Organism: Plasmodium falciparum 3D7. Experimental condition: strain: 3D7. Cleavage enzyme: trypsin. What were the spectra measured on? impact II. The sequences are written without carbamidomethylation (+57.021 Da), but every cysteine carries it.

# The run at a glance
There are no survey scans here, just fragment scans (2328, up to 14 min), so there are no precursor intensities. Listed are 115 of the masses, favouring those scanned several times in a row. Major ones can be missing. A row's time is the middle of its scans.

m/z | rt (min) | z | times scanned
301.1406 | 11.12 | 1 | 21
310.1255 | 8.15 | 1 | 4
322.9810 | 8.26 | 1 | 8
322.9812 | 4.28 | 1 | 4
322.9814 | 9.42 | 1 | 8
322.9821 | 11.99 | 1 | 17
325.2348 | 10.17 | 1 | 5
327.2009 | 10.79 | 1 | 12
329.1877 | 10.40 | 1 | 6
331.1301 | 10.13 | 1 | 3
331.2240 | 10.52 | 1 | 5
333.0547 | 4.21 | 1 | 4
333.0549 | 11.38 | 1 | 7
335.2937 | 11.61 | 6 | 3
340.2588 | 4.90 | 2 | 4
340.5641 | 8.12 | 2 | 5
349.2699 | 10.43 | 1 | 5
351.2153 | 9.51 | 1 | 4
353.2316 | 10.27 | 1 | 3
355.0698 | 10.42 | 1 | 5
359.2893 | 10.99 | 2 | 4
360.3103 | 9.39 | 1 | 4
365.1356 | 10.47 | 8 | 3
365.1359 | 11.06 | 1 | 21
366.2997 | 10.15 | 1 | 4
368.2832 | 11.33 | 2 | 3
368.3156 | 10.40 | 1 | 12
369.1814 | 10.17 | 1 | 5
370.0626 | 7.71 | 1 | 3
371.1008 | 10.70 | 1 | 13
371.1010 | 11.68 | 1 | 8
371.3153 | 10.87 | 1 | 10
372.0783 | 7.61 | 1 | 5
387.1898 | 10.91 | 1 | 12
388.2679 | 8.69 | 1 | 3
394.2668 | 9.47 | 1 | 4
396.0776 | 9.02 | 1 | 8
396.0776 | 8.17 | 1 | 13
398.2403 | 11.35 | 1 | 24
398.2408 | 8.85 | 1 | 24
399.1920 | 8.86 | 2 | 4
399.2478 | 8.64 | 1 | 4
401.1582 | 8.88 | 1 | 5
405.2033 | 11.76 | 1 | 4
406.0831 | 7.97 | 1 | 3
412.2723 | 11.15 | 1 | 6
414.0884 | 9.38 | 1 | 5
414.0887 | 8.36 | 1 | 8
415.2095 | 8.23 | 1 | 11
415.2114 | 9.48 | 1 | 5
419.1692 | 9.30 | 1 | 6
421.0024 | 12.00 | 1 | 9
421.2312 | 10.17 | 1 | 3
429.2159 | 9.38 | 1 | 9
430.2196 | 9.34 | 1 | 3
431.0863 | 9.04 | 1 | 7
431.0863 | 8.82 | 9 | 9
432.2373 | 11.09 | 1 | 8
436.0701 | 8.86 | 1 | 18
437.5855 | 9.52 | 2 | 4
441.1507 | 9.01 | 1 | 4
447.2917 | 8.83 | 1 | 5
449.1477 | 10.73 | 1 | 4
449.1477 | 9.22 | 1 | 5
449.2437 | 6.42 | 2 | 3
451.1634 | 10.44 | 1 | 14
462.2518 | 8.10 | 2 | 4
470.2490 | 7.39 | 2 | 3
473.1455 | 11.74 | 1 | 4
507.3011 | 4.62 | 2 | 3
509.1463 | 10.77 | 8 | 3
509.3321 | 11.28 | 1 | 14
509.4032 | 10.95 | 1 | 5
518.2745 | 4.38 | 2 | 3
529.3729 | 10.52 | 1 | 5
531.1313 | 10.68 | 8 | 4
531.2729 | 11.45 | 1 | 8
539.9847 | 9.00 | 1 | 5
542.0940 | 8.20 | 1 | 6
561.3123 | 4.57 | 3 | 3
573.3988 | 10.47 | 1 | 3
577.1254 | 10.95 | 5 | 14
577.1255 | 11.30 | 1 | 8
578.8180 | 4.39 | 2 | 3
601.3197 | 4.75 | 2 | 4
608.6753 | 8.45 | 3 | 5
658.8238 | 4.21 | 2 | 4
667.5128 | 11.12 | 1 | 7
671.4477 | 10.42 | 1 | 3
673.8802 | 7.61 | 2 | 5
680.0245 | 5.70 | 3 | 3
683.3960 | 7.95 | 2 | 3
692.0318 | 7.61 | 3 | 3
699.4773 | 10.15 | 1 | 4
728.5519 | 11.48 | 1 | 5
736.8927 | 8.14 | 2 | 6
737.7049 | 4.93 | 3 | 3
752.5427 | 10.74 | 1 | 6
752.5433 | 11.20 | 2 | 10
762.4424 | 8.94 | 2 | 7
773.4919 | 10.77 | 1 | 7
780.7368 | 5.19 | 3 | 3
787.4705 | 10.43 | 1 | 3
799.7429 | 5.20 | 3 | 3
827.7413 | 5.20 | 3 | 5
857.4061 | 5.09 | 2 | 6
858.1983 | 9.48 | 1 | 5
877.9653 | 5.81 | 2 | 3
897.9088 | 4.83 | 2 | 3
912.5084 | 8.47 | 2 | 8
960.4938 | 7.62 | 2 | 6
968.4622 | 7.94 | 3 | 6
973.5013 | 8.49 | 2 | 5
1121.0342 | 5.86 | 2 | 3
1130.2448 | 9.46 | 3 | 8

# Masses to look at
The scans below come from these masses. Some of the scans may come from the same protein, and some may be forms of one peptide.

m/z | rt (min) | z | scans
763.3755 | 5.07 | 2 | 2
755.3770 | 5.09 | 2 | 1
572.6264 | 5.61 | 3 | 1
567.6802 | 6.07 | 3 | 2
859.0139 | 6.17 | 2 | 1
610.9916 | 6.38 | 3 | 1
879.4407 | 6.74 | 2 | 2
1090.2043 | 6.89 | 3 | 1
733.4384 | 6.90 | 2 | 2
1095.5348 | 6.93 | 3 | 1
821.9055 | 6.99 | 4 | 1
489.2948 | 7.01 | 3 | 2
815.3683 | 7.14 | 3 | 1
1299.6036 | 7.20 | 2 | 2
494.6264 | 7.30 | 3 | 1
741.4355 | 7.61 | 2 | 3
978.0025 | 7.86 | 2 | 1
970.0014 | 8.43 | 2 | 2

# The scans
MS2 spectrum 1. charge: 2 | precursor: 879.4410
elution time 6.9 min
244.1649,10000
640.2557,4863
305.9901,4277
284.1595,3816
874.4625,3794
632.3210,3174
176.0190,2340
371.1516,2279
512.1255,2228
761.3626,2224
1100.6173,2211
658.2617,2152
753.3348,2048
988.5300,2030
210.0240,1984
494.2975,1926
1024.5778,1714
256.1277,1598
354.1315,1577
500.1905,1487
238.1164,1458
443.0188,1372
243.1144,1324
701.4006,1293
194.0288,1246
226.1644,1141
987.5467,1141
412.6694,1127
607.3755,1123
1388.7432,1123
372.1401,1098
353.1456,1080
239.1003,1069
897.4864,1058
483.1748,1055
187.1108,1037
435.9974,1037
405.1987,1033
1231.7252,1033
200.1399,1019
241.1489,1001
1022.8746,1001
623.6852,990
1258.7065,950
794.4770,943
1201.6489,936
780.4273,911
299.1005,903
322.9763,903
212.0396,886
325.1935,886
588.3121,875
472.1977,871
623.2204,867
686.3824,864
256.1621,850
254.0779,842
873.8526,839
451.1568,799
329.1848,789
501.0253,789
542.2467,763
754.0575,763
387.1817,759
Possible peptides:
  (ac)-VNDEGTLLLENLEEK (confidence 0.85)
Protein: Polyadenylate-binding protein-interacting protein 1, putative (PF3D7_1107300, Q8IIS9)
Labelled peaks: [(238.12, "b2-H2O"), (239.10, "b2-NH3"), (256.13, "b2"), (353.15, "b3-H2O"), (354.13, "b3-NH3"), (371.15, "b3"), (387.18, "y3-H2O"), (405.20, "y3"), (472.20, "a4"), (483.17, "b4-NH3"), (500.19, "b4"), (632.32, "y5"), (640.26, "b6-H2O"), (658.26, "b6"), (753.33, "b7-H2O"), (761.36, "y6"), (874.46, "y7"), (987.55, "y8"), (1100.62, "y9"), (1201.65, "y10"), (1258.71, "y11")]

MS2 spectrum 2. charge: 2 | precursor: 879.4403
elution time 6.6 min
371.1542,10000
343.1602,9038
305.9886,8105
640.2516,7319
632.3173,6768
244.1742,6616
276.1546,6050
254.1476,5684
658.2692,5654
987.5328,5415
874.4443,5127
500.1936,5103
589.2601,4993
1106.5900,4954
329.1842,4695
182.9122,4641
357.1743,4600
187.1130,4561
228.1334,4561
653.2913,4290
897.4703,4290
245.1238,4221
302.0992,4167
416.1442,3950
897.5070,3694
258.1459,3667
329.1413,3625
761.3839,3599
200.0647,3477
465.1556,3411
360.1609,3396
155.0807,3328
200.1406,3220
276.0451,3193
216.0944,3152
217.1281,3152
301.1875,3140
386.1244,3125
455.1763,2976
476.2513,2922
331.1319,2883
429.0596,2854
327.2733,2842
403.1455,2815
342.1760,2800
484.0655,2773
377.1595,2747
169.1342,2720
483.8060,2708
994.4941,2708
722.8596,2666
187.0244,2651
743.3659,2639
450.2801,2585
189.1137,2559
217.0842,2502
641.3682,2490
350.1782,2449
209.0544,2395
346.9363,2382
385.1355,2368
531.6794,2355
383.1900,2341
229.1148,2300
The same precursor as scan 1 and at about the same time. The peaks in common include scan 1's b3, b4, b6, y5, y7 and y8.
Possible peptides:
  (ac)-VNDEGTLLLENLEEK (confidence 0.90)
Protein: Polyadenylate-binding protein-interacting protein 1, putative (PF3D7_1107300, Q8IIS9)
Labelled peaks: [(228.13, "a2"), (258.15, "y2-H2O"), (276.15, "y2"), (302.10, "int. DEG"), (343.16, "a3"), (357.17, "int. LEN"), (371.15, "b3"), (403.15, "int. DEGT"), (500.19, "b4"), (632.32, "y5"), (640.25, "b6-H2O"), (658.27, "b6"), (743.37, "y6-H2O"), (874.44, "y7"), (987.53, "y8")]

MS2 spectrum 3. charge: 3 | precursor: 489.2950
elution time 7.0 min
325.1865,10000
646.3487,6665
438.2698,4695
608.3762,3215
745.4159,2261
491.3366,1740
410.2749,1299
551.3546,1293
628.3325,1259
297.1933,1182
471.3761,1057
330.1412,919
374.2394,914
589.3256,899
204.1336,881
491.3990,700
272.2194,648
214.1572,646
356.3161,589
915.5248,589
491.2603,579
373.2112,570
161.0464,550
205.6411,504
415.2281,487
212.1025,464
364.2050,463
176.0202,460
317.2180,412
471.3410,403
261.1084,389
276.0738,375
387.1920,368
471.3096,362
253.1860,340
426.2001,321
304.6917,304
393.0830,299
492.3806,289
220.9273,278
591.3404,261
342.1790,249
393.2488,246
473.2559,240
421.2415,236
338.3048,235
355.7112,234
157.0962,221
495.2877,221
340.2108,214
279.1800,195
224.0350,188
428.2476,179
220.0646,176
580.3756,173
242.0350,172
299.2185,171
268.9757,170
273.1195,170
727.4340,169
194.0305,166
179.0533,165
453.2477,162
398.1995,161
Possible peptides:
  (+26)-LGQILGLVGTNGIGK (confidence 0.90)
Protein: ABC transporter E family member 1, putative (PF3D7_1368200, Q8I6Z4)
Labelled peaks: [(157.10, "int. VG"), (204.13, "y2"), (273.12, "int. GTN"), (297.19, "a3"), (317.22, "y3"), (325.19, "b3"), (330.14, "int. GTNG"), (342.18, "int. NGIG"), (364.21, "y8-H2O^2+"), (373.21, "y8^2+"), (374.24, "y4"), (410.27, "a4"), (421.24, "b4-NH3"), (438.27, "b4"), (551.35, "b5"), (589.33, "y6"), (608.38, "b6"), (646.35, "y7"), (745.42, "y8"), (915.52, "y10")]

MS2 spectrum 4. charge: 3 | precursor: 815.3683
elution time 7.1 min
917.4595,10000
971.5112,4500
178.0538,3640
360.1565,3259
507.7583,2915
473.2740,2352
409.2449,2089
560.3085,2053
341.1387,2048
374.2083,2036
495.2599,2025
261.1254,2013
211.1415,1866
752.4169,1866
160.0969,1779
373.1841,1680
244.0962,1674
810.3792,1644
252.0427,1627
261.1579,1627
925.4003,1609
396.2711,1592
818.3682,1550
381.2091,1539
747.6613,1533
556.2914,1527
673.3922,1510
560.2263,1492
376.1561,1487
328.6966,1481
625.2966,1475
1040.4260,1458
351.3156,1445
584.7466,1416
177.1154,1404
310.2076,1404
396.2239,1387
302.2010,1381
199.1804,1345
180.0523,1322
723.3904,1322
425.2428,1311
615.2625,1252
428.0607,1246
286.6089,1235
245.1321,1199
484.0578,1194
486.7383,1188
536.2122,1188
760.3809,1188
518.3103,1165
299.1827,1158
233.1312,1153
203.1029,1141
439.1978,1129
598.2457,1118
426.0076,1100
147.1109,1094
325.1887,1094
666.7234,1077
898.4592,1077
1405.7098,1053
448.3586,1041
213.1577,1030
Possible peptides:
  YPIVSIEDPFDQDDWENYAK (confidence 0.99)
Protein: Enolase (ENO, Q8IJN7)
Labelled peaks: [(147.11, "y1"), (233.13, "a2"), (261.13, "b2"), (360.16, "int. DPF"), (374.21, "b3"), (381.21, "y3"), (473.27, "b4"), (495.26, "y4"), (560.31, "b5"), (584.75, "y9^2+"), (673.39, "b6"), (810.38, "y6"), (917.46, "b8"), (925.40, "y7"), (1040.43, "y8")]

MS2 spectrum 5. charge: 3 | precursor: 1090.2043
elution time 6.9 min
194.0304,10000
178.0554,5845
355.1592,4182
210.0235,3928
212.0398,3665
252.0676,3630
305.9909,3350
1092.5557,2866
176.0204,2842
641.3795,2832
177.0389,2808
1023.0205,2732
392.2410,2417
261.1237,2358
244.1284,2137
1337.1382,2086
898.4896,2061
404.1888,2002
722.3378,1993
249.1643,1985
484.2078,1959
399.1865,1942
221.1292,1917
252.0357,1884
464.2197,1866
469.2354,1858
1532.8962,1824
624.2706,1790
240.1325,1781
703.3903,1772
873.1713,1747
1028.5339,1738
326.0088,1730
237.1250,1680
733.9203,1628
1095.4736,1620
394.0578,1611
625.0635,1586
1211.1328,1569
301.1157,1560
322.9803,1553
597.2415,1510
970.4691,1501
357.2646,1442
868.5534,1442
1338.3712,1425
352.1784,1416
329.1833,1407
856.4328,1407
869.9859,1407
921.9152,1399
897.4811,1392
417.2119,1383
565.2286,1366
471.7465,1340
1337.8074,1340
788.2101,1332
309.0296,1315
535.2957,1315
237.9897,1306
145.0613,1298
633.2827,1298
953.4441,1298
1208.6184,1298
Possible peptides: no peptide assigned

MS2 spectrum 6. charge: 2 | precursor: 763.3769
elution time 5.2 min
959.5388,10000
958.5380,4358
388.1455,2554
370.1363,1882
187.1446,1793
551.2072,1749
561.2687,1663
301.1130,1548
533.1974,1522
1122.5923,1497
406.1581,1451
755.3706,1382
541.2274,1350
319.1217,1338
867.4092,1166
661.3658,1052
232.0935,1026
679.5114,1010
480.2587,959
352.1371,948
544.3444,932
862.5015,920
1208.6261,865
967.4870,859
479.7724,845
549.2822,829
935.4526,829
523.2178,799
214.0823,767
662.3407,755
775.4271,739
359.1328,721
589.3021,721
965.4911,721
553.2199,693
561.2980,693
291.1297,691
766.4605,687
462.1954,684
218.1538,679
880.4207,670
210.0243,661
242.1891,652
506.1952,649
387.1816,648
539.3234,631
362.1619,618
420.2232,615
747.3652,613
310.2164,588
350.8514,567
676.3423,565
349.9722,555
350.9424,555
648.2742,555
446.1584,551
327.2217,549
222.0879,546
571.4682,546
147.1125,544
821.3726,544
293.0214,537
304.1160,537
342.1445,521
Possible peptides: unassigned

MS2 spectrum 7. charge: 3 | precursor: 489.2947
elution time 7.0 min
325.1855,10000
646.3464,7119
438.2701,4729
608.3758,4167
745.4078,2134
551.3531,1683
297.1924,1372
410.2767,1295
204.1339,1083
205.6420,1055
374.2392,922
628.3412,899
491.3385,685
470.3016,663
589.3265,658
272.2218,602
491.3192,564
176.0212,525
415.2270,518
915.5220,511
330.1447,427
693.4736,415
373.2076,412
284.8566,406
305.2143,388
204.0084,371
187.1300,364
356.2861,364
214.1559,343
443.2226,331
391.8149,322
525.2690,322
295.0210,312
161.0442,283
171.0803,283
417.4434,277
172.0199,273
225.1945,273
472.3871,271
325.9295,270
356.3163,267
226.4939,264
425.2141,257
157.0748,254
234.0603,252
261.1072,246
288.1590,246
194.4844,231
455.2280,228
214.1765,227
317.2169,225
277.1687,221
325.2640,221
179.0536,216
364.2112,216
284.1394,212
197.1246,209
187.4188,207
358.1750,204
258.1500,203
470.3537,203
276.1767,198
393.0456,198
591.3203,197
Same precursor as scan 3 and at about the same time. The peaks in common include scan 3's y2, y3, y4, y6, y7, y8, y8^2+ and y10.
Possible peptides:
  (+26)-LGQILGLVGTNGIGK (confidence 0.90)
Protein: ABC transporter E family member 1, putative (PF3D7_1368200, Q8I6Z4)
Labelled peaks: [(197.12, "b2"), (204.13, "y2"), (297.19, "a3"), (317.22, "y3"), (325.19, "b3"), (364.21, "y8-H2O^2+"), (373.21, "y8^2+"), (374.24, "y4"), (410.28, "a4"), (438.27, "b4"), (551.35, "b5"), (589.33, "y6"), (608.38, "b6"), (628.34, "y7-H2O"), (646.35, "y7"), (745.41, "y8"), (915.52, "y10")]

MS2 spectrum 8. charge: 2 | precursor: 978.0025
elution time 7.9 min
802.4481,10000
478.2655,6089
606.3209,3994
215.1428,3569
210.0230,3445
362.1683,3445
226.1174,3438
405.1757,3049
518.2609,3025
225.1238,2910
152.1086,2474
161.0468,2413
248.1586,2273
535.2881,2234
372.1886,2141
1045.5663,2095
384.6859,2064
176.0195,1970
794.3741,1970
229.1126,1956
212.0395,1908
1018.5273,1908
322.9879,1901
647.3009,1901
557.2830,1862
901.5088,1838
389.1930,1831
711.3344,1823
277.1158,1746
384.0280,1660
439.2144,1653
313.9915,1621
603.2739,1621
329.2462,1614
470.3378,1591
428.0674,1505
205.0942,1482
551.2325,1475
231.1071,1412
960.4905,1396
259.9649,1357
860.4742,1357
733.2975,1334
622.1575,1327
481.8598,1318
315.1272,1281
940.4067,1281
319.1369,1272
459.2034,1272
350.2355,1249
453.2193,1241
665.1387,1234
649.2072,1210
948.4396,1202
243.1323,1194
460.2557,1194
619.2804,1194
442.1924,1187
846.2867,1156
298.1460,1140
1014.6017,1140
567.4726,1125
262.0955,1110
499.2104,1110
Possible peptides:
  (ac)-LSFQEFM(ox)IVPVGAPSFK (confidence 0.90)
Protein: Enolase (ENO, Q8IJN7)
Labelled peaks: [(215.14, "a2"), (225.12, "b2-H2O"), (226.12, "int. GAP"), (243.13, "b2"), (372.19, "b3-H2O"), (405.18, "int. FQE"), (460.26, "y4-H2O"), (478.27, "y4"), (518.26, "b4"), (606.32, "y6"), (647.30, "b5"), (794.37, "b6"), (802.45, "y8"), (901.51, "y9"), (1014.60, "y10")]

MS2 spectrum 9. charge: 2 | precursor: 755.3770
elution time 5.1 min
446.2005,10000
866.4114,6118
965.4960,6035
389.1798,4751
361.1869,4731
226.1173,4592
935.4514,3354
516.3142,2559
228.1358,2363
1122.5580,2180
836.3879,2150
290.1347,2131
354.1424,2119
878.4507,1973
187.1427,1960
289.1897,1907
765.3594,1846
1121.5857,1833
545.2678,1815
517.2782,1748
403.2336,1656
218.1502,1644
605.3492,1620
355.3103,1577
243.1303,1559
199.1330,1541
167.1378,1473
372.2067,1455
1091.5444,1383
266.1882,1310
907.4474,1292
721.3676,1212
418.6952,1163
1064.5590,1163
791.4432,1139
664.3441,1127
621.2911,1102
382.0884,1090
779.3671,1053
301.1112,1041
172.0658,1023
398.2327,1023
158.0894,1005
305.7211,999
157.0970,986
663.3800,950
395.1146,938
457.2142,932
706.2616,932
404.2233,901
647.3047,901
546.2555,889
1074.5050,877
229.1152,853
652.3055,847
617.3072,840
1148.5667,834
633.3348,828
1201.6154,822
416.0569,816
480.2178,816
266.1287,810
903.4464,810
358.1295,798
Possible peptides:
  (+26)-AGAYGVVTCPFSVR (confidence 0.90)
Protein: ABC transporter E family member 1, putative (PF3D7_1368200, Q8I6Z4)
Labelled peaks: [(158.09, "y1-NH3"), (226.12, "b3"), (361.19, "a4"), (389.18, "b4"), (446.20, "b5"), (545.27, "b6"), (605.35, "y5"), (765.36, "y6"), (866.41, "y7"), (965.50, "y8"), (1064.56, "y9"), (1121.59, "y10")]

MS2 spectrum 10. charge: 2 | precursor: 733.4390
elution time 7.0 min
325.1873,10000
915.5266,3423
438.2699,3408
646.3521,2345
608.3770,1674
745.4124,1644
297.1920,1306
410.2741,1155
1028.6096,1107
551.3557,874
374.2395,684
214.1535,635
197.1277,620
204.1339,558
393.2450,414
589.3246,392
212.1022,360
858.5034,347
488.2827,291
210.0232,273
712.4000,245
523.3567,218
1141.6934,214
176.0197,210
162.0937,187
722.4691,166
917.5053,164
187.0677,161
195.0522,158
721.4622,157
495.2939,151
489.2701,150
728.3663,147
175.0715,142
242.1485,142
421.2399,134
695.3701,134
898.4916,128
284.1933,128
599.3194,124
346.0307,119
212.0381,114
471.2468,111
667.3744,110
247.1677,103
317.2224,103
The same neutral mass as scan 3, in a different charge state and at about the same time. Recurring here: that scan's b4, b5, b6, y2, y4, y6, y7 and y10.
Possible peptides:
  (+26)-LGQILGLVGTNGIGK (confidence 0.90)
Protein: ABC transporter E family member 1, putative (PF3D7_1368200, Q8I6Z4)
Labelled peaks: [(197.13, "b2"), (204.13, "y2"), (214.15, "int. QI-CO"), (242.15, "int. QI"), (297.19, "a3"), (325.19, "b3"), (374.24, "y4"), (410.27, "a4"), (421.24, "b4-NH3"), (438.27, "b4"), (488.28, "y5"), (523.36, "a5"), (551.36, "b5"), (589.32, "y6"), (608.38, "b6"), (646.35, "y7"), (721.46, "b7"), (858.50, "y9"), (898.49, "y10-NH3"), (915.53, "y10"), (1028.61, "y11"), (1141.69, "y12")]

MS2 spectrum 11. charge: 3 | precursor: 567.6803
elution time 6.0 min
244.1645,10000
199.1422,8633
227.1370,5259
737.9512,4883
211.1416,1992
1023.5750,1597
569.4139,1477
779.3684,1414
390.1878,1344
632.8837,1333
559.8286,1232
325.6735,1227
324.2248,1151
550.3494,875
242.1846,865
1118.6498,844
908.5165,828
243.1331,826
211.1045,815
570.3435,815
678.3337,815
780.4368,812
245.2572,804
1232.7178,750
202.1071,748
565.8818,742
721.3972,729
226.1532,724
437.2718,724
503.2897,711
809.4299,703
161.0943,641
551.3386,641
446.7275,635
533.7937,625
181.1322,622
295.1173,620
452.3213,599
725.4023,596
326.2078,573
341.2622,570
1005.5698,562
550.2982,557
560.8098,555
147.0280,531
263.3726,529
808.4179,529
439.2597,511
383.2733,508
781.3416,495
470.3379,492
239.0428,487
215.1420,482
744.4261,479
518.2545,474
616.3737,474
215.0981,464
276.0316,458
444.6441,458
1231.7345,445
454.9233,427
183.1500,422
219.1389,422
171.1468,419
Possible peptides:
  (+26)-LSPIIKPQNVDLIPK (confidence 0.35)
Protein: ABC transporter E family member 1, putative (PF3D7_1368200, Q8I6Z4), if the peptide is right
Labelled peaks: [(183.15, "int. PI-CO"), (199.14, "a2"), (211.14, "int. PI"), (226.15, "y2-H2O"), (227.14, "b2"), (242.18, "int. IK"), (244.16, "y2"), (324.22, "int. PII"), (437.27, "b4"), (452.32, "y4-H2O"), (470.34, "y4"), (503.29, "y9-H2O^2+"), (550.35, "b5"), (632.88, "y11^2+"), (737.95, "y13^2+"), (908.52, "y8-H2O"), (1005.57, "y9-H2O"), (1023.58, "y9")]

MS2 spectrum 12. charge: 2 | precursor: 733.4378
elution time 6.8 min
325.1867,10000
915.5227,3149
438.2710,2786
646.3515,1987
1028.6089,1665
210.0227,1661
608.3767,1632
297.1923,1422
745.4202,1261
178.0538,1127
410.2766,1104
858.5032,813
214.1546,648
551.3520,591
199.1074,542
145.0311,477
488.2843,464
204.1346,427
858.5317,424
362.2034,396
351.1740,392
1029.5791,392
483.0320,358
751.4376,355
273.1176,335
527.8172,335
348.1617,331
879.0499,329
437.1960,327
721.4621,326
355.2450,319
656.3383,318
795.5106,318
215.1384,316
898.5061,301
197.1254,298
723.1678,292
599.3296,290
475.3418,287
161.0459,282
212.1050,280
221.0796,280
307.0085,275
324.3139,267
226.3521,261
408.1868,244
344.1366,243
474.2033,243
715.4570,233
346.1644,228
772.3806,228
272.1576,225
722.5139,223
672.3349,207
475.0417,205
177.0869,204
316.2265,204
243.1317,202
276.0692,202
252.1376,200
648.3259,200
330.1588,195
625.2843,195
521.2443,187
The same neutral mass as scan 7, at another charge and at about the same time. Shared peaks include scan 7's b3, b4, b5, b6, y2, y7, y8 and y10.
Possible peptides:
  (+26)-LGQILGLVGTNGIGK (confidence 0.90)
Protein: ABC transporter E family member 1, putative (PF3D7_1368200, Q8I6Z4)
Labelled peaks: [(197.13, "b2"), (204.13, "y2"), (273.12, "int. GTN"), (297.19, "a3"), (325.19, "b3"), (410.28, "a4"), (438.27, "b4"), (488.28, "y5"), (551.35, "b5"), (608.38, "b6"), (646.35, "y7"), (721.46, "b7"), (745.42, "y8"), (858.50, "y9"), (898.51, "y10-NH3"), (915.52, "y10"), (1028.61, "y11")]

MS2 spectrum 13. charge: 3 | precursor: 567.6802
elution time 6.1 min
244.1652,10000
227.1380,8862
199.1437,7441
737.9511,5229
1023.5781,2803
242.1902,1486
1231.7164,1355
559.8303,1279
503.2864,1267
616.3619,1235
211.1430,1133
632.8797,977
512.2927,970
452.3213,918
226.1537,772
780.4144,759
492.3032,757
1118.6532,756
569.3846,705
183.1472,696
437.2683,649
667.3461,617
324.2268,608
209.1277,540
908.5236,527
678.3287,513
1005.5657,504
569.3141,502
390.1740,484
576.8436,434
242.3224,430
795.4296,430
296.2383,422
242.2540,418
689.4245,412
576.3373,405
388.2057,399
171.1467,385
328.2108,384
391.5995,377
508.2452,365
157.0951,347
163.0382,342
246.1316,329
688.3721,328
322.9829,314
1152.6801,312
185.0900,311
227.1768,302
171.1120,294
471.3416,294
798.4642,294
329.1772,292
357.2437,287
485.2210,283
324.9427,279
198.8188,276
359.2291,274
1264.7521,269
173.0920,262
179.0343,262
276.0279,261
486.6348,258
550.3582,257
Possible peptides:
  (+26)-LSPIIKPQNVDLIPK (confidence 0.85)
Protein: ABC transporter E family member 1, putative (PF3D7_1368200, Q8I6Z4)
Labelled peaks: [(157.10, "int. SP-CO"), (183.15, "int. PI-CO"), (185.09, "int. SP"), (199.14, "a2"), (209.13, "b2-H2O"), (211.14, "int. PI"), (226.15, "y2-H2O"), (227.14, "b2"), (244.17, "y2"), (324.23, "int. PII"), (357.24, "y3"), (437.27, "b4"), (452.32, "y4-H2O"), (492.30, "y13^3+"), (503.29, "y9-H2O^2+"), (512.29, "y9^2+"), (550.36, "b5"), (576.34, "y10^2+"), (576.84, "y10^2+ M+1"), (616.36, "b11^2+"), (632.88, "y11^2+"), (689.42, "y12^2+"), (737.95, "y13^2+"), (798.46, "y7"), (908.52, "y8-H2O"), (1005.57, "y9-H2O"), (1023.58, "y9"), (1231.72, "b11"), (1264.75, "y11")]

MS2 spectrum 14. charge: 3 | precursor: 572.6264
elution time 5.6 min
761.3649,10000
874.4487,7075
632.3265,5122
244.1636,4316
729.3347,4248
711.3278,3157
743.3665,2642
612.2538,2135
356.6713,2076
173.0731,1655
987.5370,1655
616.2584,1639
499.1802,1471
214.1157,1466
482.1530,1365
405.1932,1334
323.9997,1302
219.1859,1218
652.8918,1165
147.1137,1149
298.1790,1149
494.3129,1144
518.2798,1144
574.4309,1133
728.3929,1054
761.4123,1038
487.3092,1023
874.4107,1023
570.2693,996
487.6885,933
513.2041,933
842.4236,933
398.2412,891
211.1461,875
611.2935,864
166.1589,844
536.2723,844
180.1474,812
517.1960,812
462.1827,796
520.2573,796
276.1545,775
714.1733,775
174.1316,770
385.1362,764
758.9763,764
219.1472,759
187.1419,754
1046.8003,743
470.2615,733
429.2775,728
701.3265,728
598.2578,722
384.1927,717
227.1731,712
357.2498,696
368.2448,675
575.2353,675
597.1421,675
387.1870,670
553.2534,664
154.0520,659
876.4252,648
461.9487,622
Relative to scan 2, the neutral mass is about 42.01 Da lighter. Shared peaks include that scan's y2, y5, y7 and y8. Shifted by that mass: scan 2's b6 to 616.26.
Possible peptides:
  VNDEGTLLLENLEEK (confidence 0.99)
Protein: Polyadenylate-binding protein-interacting protein 1, putative (PF3D7_1107300, Q8IIS9)
Labelled peaks: [(147.11, "y1"), (214.12, "b2"), (227.17, "int. LL"), (276.15, "y2"), (387.19, "y3-H2O"), (405.19, "y3"), (470.26, "int. LLEN"), (518.28, "y4"), (598.26, "b6-H2O"), (616.26, "b6"), (632.33, "y5"), (711.33, "b7-H2O"), (729.33, "b7"), (743.37, "y6-H2O"), (761.36, "y6"), (842.42, "b8"), (874.45, "y7"), (987.54, "y8")]

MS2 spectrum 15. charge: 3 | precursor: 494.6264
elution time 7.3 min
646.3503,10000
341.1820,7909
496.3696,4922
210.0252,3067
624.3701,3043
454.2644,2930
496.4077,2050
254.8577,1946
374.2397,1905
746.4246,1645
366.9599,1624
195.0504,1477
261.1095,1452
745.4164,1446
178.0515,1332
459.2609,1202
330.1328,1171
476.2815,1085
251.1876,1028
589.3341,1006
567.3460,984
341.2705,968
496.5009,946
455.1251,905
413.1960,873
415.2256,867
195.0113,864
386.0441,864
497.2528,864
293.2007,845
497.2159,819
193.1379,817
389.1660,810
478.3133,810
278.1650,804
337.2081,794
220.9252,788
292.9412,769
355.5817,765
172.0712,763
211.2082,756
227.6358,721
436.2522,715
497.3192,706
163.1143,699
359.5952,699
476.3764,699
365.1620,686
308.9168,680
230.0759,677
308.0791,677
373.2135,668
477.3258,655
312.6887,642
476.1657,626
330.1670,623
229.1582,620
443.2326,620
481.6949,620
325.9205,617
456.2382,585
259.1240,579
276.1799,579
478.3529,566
Relative to scan 10, the neutral mass is about 15.99 Da heavier. Recurring here: that scan's y4, y6 and y7. Moved by the same mass: scan 10's b3 to 341.18, b4 to 454.26, b5 to 567.35, b6 to 624.37.
Possible peptides:
  (ac)-LGQILGLVGTNGIGK (confidence 0.85)
Protein: ABC transporter E family member 1, putative (PF3D7_1368200, Q8I6Z4)
Labelled peaks: [(341.18, "b3"), (373.21, "y8^2+"), (374.24, "y4"), (436.25, "b4-H2O"), (454.26, "b4"), (567.35, "b5"), (589.33, "y6"), (624.37, "b6"), (646.35, "y7"), (745.42, "y8")]

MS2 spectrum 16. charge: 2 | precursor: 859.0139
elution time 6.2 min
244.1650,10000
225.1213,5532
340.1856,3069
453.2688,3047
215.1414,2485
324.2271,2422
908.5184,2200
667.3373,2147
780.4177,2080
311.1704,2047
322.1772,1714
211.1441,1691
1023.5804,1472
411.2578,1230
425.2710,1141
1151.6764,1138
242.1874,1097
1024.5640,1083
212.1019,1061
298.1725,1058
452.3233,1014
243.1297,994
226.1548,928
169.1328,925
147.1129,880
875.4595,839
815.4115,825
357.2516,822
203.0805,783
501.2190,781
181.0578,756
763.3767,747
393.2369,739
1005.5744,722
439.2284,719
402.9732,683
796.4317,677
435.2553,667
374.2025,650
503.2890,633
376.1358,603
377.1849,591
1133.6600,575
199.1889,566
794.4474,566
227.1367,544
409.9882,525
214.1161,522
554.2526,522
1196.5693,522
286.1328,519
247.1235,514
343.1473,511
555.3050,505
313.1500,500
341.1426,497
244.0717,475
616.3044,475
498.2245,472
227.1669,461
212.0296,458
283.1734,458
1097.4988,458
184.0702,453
Against scan 13, the neutral mass is about 15.99 Da heavier. Recurring here: that scan's y2, y3 and y9. Shifted by that mass: scan 13's b4 to 453.27.
Possible peptides:
  (ac)-LSPIIKPQNVDLIPK (confidence 0.90)
Protein: ABC transporter E family member 1, putative (PF3D7_1368200, Q8I6Z4)
Labelled peaks: [(147.11, "y1"), (211.14, "int. PI"), (214.12, "int. NV"), (215.14, "a2"), (225.12, "b2-H2O"), (226.15, "y2-H2O"), (227.14, "y2-NH3"), (242.19, "int. IK"), (244.17, "y2"), (322.18, "b3-H2O"), (324.23, "int. PII"), (340.19, "b3"), (357.25, "y3"), (411.26, "int. SPII"), (435.26, "b4-H2O"), (439.23, "int. PQNV"), (452.32, "y4-H2O"), (453.27, "b4"), (503.29, "y9-H2O^2+"), (554.25, "int. PQNVD"), (667.34, "int. PQNVDL"), (908.52, "y8-H2O"), (1005.57, "y9-H2O"), (1023.58, "y9"), (1133.66, "y10-H2O"), (1151.68, "y10")]

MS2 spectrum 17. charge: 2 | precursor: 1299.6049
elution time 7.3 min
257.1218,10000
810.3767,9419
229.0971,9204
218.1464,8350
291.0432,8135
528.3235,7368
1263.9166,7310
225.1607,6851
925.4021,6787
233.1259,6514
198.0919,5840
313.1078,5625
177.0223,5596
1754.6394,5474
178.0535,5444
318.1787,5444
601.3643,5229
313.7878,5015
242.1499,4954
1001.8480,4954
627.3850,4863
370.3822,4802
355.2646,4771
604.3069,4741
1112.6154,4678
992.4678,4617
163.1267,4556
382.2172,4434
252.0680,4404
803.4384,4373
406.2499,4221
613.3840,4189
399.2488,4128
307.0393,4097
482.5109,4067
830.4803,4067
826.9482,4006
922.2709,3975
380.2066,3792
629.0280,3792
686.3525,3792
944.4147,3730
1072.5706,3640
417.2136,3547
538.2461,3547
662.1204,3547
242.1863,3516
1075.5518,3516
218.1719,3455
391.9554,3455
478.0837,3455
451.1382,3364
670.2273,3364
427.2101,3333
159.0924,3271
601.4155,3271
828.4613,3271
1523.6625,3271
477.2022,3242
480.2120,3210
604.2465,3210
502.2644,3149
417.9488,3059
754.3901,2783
Possible peptides: unknown

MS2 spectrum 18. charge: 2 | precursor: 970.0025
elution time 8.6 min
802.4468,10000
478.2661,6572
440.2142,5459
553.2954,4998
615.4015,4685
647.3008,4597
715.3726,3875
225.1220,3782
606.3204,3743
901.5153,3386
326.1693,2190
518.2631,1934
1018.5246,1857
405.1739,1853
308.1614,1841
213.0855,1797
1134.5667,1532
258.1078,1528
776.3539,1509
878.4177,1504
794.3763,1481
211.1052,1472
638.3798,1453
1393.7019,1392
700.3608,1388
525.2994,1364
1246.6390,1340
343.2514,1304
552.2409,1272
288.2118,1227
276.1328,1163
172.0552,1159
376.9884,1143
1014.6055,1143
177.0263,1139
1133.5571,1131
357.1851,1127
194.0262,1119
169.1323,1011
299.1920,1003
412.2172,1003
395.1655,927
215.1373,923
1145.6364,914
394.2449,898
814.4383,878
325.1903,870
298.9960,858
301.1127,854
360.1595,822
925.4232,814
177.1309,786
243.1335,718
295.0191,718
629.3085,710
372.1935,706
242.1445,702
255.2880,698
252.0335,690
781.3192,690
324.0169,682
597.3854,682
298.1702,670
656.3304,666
Against scan 8, this peptide measures about 16.00 Da lighter. Shared peaks include scan 8's b4, b5, b6, y4, y6, y8, y9 and y10.
Possible peptides:
  (ac)-LSFQEFMIVPVGAPSFK (confidence 0.90)
Protein: Enolase (ENO, Q8IJN7)
Labelled peaks: [(215.14, "a2"), (225.12, "b2-H2O"), (243.13, "b2"), (325.19, "int. PVGA"), (372.19, "b3-H2O"), (478.27, "y4"), (518.26, "b4"), (606.32, "y6"), (647.30, "b5"), (776.35, "b6-H2O"), (794.38, "b6"), (802.45, "y8"), (901.52, "y9"), (925.42, "b7"), (1014.61, "y10"), (1145.64, "y11")]

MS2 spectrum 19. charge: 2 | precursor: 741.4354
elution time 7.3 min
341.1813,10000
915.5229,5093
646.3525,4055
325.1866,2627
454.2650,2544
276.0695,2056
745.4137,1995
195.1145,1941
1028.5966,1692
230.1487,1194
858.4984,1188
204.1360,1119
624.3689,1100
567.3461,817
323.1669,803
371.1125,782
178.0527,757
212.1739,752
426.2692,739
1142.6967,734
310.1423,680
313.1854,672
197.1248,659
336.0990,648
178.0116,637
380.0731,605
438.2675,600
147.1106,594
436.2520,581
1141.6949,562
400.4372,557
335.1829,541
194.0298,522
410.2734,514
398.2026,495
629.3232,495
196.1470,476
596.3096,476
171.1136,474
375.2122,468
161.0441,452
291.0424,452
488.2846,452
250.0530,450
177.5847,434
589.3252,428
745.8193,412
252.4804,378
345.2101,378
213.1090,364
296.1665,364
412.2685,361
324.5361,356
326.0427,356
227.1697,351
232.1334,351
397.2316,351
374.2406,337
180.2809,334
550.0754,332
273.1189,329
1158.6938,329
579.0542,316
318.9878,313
The same neutral mass as scan 15, at another charge and at about the same time. The peaks in common include that scan's b3, b4, b5, b6, y4, y6, y7 and y8.
Possible peptides:
  (ac)-LGQILGLVGTNGIGK (confidence 0.75)
Protein: ABC transporter E family member 1, putative (PF3D7_1368200, Q8I6Z4), if the peptide is right
Labelled peaks: [(147.11, "y1"), (171.11, "int. LG"), (195.11, "b2-H2O"), (204.14, "y2"), (273.12, "int. GTN"), (313.19, "a3"), (323.17, "b3-H2O"), (341.18, "b3"), (374.24, "y4"), (426.27, "a4"), (436.25, "b4-H2O"), (454.27, "b4"), (488.28, "y5"), (567.35, "b5"), (589.33, "y6"), (624.37, "b6"), (629.32, "y7-NH3"), (646.35, "y7"), (745.41, "y8"), (858.50, "y9"), (915.52, "y10"), (1028.60, "y11"), (1141.69, "y12"), (1142.70, "y12 M+1")]

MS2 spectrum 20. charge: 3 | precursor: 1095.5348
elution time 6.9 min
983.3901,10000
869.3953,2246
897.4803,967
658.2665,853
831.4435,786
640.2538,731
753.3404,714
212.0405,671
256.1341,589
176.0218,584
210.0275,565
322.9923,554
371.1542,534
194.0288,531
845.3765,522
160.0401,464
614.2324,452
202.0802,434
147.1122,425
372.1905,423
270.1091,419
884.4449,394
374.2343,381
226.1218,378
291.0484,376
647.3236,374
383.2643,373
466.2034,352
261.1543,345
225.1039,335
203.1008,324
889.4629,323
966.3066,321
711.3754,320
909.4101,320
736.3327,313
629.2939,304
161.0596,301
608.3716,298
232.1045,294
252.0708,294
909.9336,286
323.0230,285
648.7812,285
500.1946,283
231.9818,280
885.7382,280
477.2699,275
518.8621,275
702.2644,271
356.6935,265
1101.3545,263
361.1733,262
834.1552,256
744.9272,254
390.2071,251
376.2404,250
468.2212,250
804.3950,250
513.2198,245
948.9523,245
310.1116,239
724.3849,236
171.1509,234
Possible peptides:
  (ac)-VNDEGTLLLENLEEKVQNADEIEENKEK (confidence 0.35)
Protein: Polyadenylate-binding protein-interacting protein 1, putative (PF3D7_1107300, Q8IIS9), if the peptide is right
Labelled peaks: [(147.11, "y1"), (256.13, "b2"), (371.15, "b3"), (500.19, "b4"), (640.25, "b6-H2O"), (647.32, "y5"), (658.27, "b6"), (753.34, "b7-H2O"), (884.44, "b8"), (889.46, "y7")]

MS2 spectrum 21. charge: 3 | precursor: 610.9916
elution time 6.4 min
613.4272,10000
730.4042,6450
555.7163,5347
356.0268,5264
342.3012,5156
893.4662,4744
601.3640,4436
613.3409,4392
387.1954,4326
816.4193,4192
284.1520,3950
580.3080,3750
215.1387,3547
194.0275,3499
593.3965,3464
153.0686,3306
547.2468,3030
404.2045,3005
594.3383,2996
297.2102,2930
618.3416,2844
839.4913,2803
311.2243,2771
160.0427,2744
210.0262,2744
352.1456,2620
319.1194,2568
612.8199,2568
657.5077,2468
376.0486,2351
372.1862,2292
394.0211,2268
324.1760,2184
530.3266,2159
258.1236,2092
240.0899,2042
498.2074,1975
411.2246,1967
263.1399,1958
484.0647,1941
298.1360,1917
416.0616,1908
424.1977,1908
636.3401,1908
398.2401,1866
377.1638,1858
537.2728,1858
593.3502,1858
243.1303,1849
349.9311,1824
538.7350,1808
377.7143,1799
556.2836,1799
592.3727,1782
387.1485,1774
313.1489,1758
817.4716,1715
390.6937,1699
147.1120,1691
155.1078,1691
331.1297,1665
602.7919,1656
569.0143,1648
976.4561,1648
Possible peptides:
  (+26)-AAVPSGASTGIYEALELR (confidence 0.35)
Protein: Enolase (ENO, Q8IJN7), if the peptide is right
Labelled peaks: [(530.33, "y4"), (580.31, "b7"), (601.36, "y5"), (730.40, "y6"), (893.47, "y7")]

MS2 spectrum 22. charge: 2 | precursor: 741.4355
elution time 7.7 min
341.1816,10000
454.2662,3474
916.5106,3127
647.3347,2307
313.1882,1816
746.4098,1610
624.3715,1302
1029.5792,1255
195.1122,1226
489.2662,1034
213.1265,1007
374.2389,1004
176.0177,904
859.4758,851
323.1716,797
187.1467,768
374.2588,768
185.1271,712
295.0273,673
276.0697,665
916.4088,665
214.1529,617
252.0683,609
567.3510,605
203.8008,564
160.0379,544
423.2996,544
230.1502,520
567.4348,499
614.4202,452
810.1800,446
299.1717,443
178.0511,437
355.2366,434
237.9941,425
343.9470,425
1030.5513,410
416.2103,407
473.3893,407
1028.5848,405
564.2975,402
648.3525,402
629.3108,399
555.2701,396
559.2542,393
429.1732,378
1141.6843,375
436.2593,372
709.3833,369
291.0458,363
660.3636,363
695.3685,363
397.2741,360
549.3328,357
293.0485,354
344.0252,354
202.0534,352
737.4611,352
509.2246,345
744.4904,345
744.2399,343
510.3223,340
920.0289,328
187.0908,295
The same neutral mass as scan 15, at another charge and at about the same time. Shared peaks include scan 15's b3, b4, b5, b6 and y4.
Possible peptides:
  (ac)-LGQILGLVGTNGIGK (confidence 0.90)
Protein: ABC transporter E family member 1, putative (PF3D7_1368200, Q8I6Z4)
Labelled peaks: [(185.13, "a2"), (195.11, "b2-H2O"), (213.13, "b2"), (299.17, "int. GQI"), (313.19, "a3"), (323.17, "b3-H2O"), (341.18, "b3"), (355.24, "int. QIL"), (374.24, "y4"), (436.26, "b4-H2O"), (454.27, "b4"), (549.33, "b5-H2O"), (567.35, "b5"), (624.37, "b6"), (737.46, "b7"), (1141.68, "y12")]

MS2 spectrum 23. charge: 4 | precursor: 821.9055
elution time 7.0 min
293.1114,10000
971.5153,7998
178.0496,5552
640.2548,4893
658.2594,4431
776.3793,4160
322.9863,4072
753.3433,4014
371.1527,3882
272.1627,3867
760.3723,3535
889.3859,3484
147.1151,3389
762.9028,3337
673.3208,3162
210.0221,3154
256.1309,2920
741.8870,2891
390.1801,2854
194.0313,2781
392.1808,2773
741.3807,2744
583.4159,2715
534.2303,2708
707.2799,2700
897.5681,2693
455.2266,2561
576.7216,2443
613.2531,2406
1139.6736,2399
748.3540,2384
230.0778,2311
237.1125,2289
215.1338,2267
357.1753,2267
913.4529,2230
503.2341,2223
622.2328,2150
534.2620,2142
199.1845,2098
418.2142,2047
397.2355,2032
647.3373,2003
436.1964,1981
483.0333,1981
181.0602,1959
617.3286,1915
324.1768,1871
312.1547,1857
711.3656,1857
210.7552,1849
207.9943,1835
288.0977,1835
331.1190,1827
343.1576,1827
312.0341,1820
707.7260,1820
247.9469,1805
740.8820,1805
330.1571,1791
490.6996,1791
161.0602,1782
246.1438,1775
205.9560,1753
Possible peptides:
  (ac)-VNDEGTLLLENLEEKVQNADEIEENKEK (confidence 0.40)
Protein: Polyadenylate-binding protein-interacting protein 1, putative (PF3D7_1107300, Q8IIS9), if the peptide is right
Labelled peaks: [(147.12, "y1"), (256.13, "b2"), (324.18, "y5^2+"), (343.16, "a3"), (371.15, "b3"), (640.25, "b6-H2O"), (647.34, "y5"), (658.26, "b6"), (753.34, "b7-H2O"), (776.38, "y6")]

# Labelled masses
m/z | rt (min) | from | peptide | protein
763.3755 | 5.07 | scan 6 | unknown | -
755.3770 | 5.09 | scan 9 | (+26)-AGAYGVVTCPFSVR | ABC transporter E family member 1, putative (Q8I6Z4)
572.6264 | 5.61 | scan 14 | VNDEGTLLLENLEEK | Polyadenylate-binding protein-interacting protein 1, putative (Q8IIS9)
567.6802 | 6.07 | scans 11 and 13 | (+26)-LSPIIKPQNVDLIPK | ABC transporter E family member 1, putative (Q8I6Z4)
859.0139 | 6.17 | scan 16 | (ac)-LSPIIKPQNVDLIPK | ABC transporter E family member 1, putative (Q8I6Z4)
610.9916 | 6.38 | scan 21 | (+26)-AAVPSGASTGIYEALELR (only a guess) | ENO, if the peptide is right
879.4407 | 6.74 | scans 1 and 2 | (ac)-VNDEGTLLLENLEEK | Polyadenylate-binding protein-interacting protein 1, putative (Q8IIS9)
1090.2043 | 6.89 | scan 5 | unknown | -
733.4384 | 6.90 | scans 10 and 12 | (+26)-LGQILGLVGTNGIGK | ABC transporter E family member 1, putative (Q8I6Z4)
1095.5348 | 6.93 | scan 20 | (ac)-VNDEGTLLLENLEEKVQNADEIEENKEK (only a guess) | Polyadenylate-binding protein-interacting protein 1, putative (Q8IIS9), if the peptide is right
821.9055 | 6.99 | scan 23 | (ac)-VNDEGTLLLENLEEKVQNADEIEENKEK (only a guess) | Polyadenylate-binding protein-interacting protein 1, putative (Q8IIS9), if the peptide is right
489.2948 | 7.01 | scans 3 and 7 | (+26)-LGQILGLVGTNGIGK | ABC transporter E family member 1, putative (Q8I6Z4)
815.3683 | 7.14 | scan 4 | YPIVSIEDPFDQDDWENYAK | ENO
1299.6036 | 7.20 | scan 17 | unknown | -
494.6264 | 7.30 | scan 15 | (ac)-LGQILGLVGTNGIGK | ABC transporter E family member 1, putative (Q8I6Z4)
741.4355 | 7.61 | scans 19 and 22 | (ac)-LGQILGLVGTNGIGK | ABC transporter E family member 1, putative (Q8I6Z4)
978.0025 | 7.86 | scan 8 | (ac)-LSFQEFM(ox)IVPVGAPSFK | ENO
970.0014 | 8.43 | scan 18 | (ac)-LSFQEFMIVPVGAPSFK | ENO

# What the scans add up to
- Scans 3, 7, 9, 10, 12, 13, 15, 16 and 22: 3 peptides of ABC transporter E family member 1, putative (PF3D7_1368200, Q8I6Z4). These scans cover residues 116-130, 178-192 and 308-321 of its 619 residues. Scans 11 and 19 may belong here too.
- Scans 4, 8 and 18: 2 peptides of Enolase (ENO, Q8IJN7). These scans cover residues 171-187 and 298-317 of its 446 residues. Scan 21 may belong here too.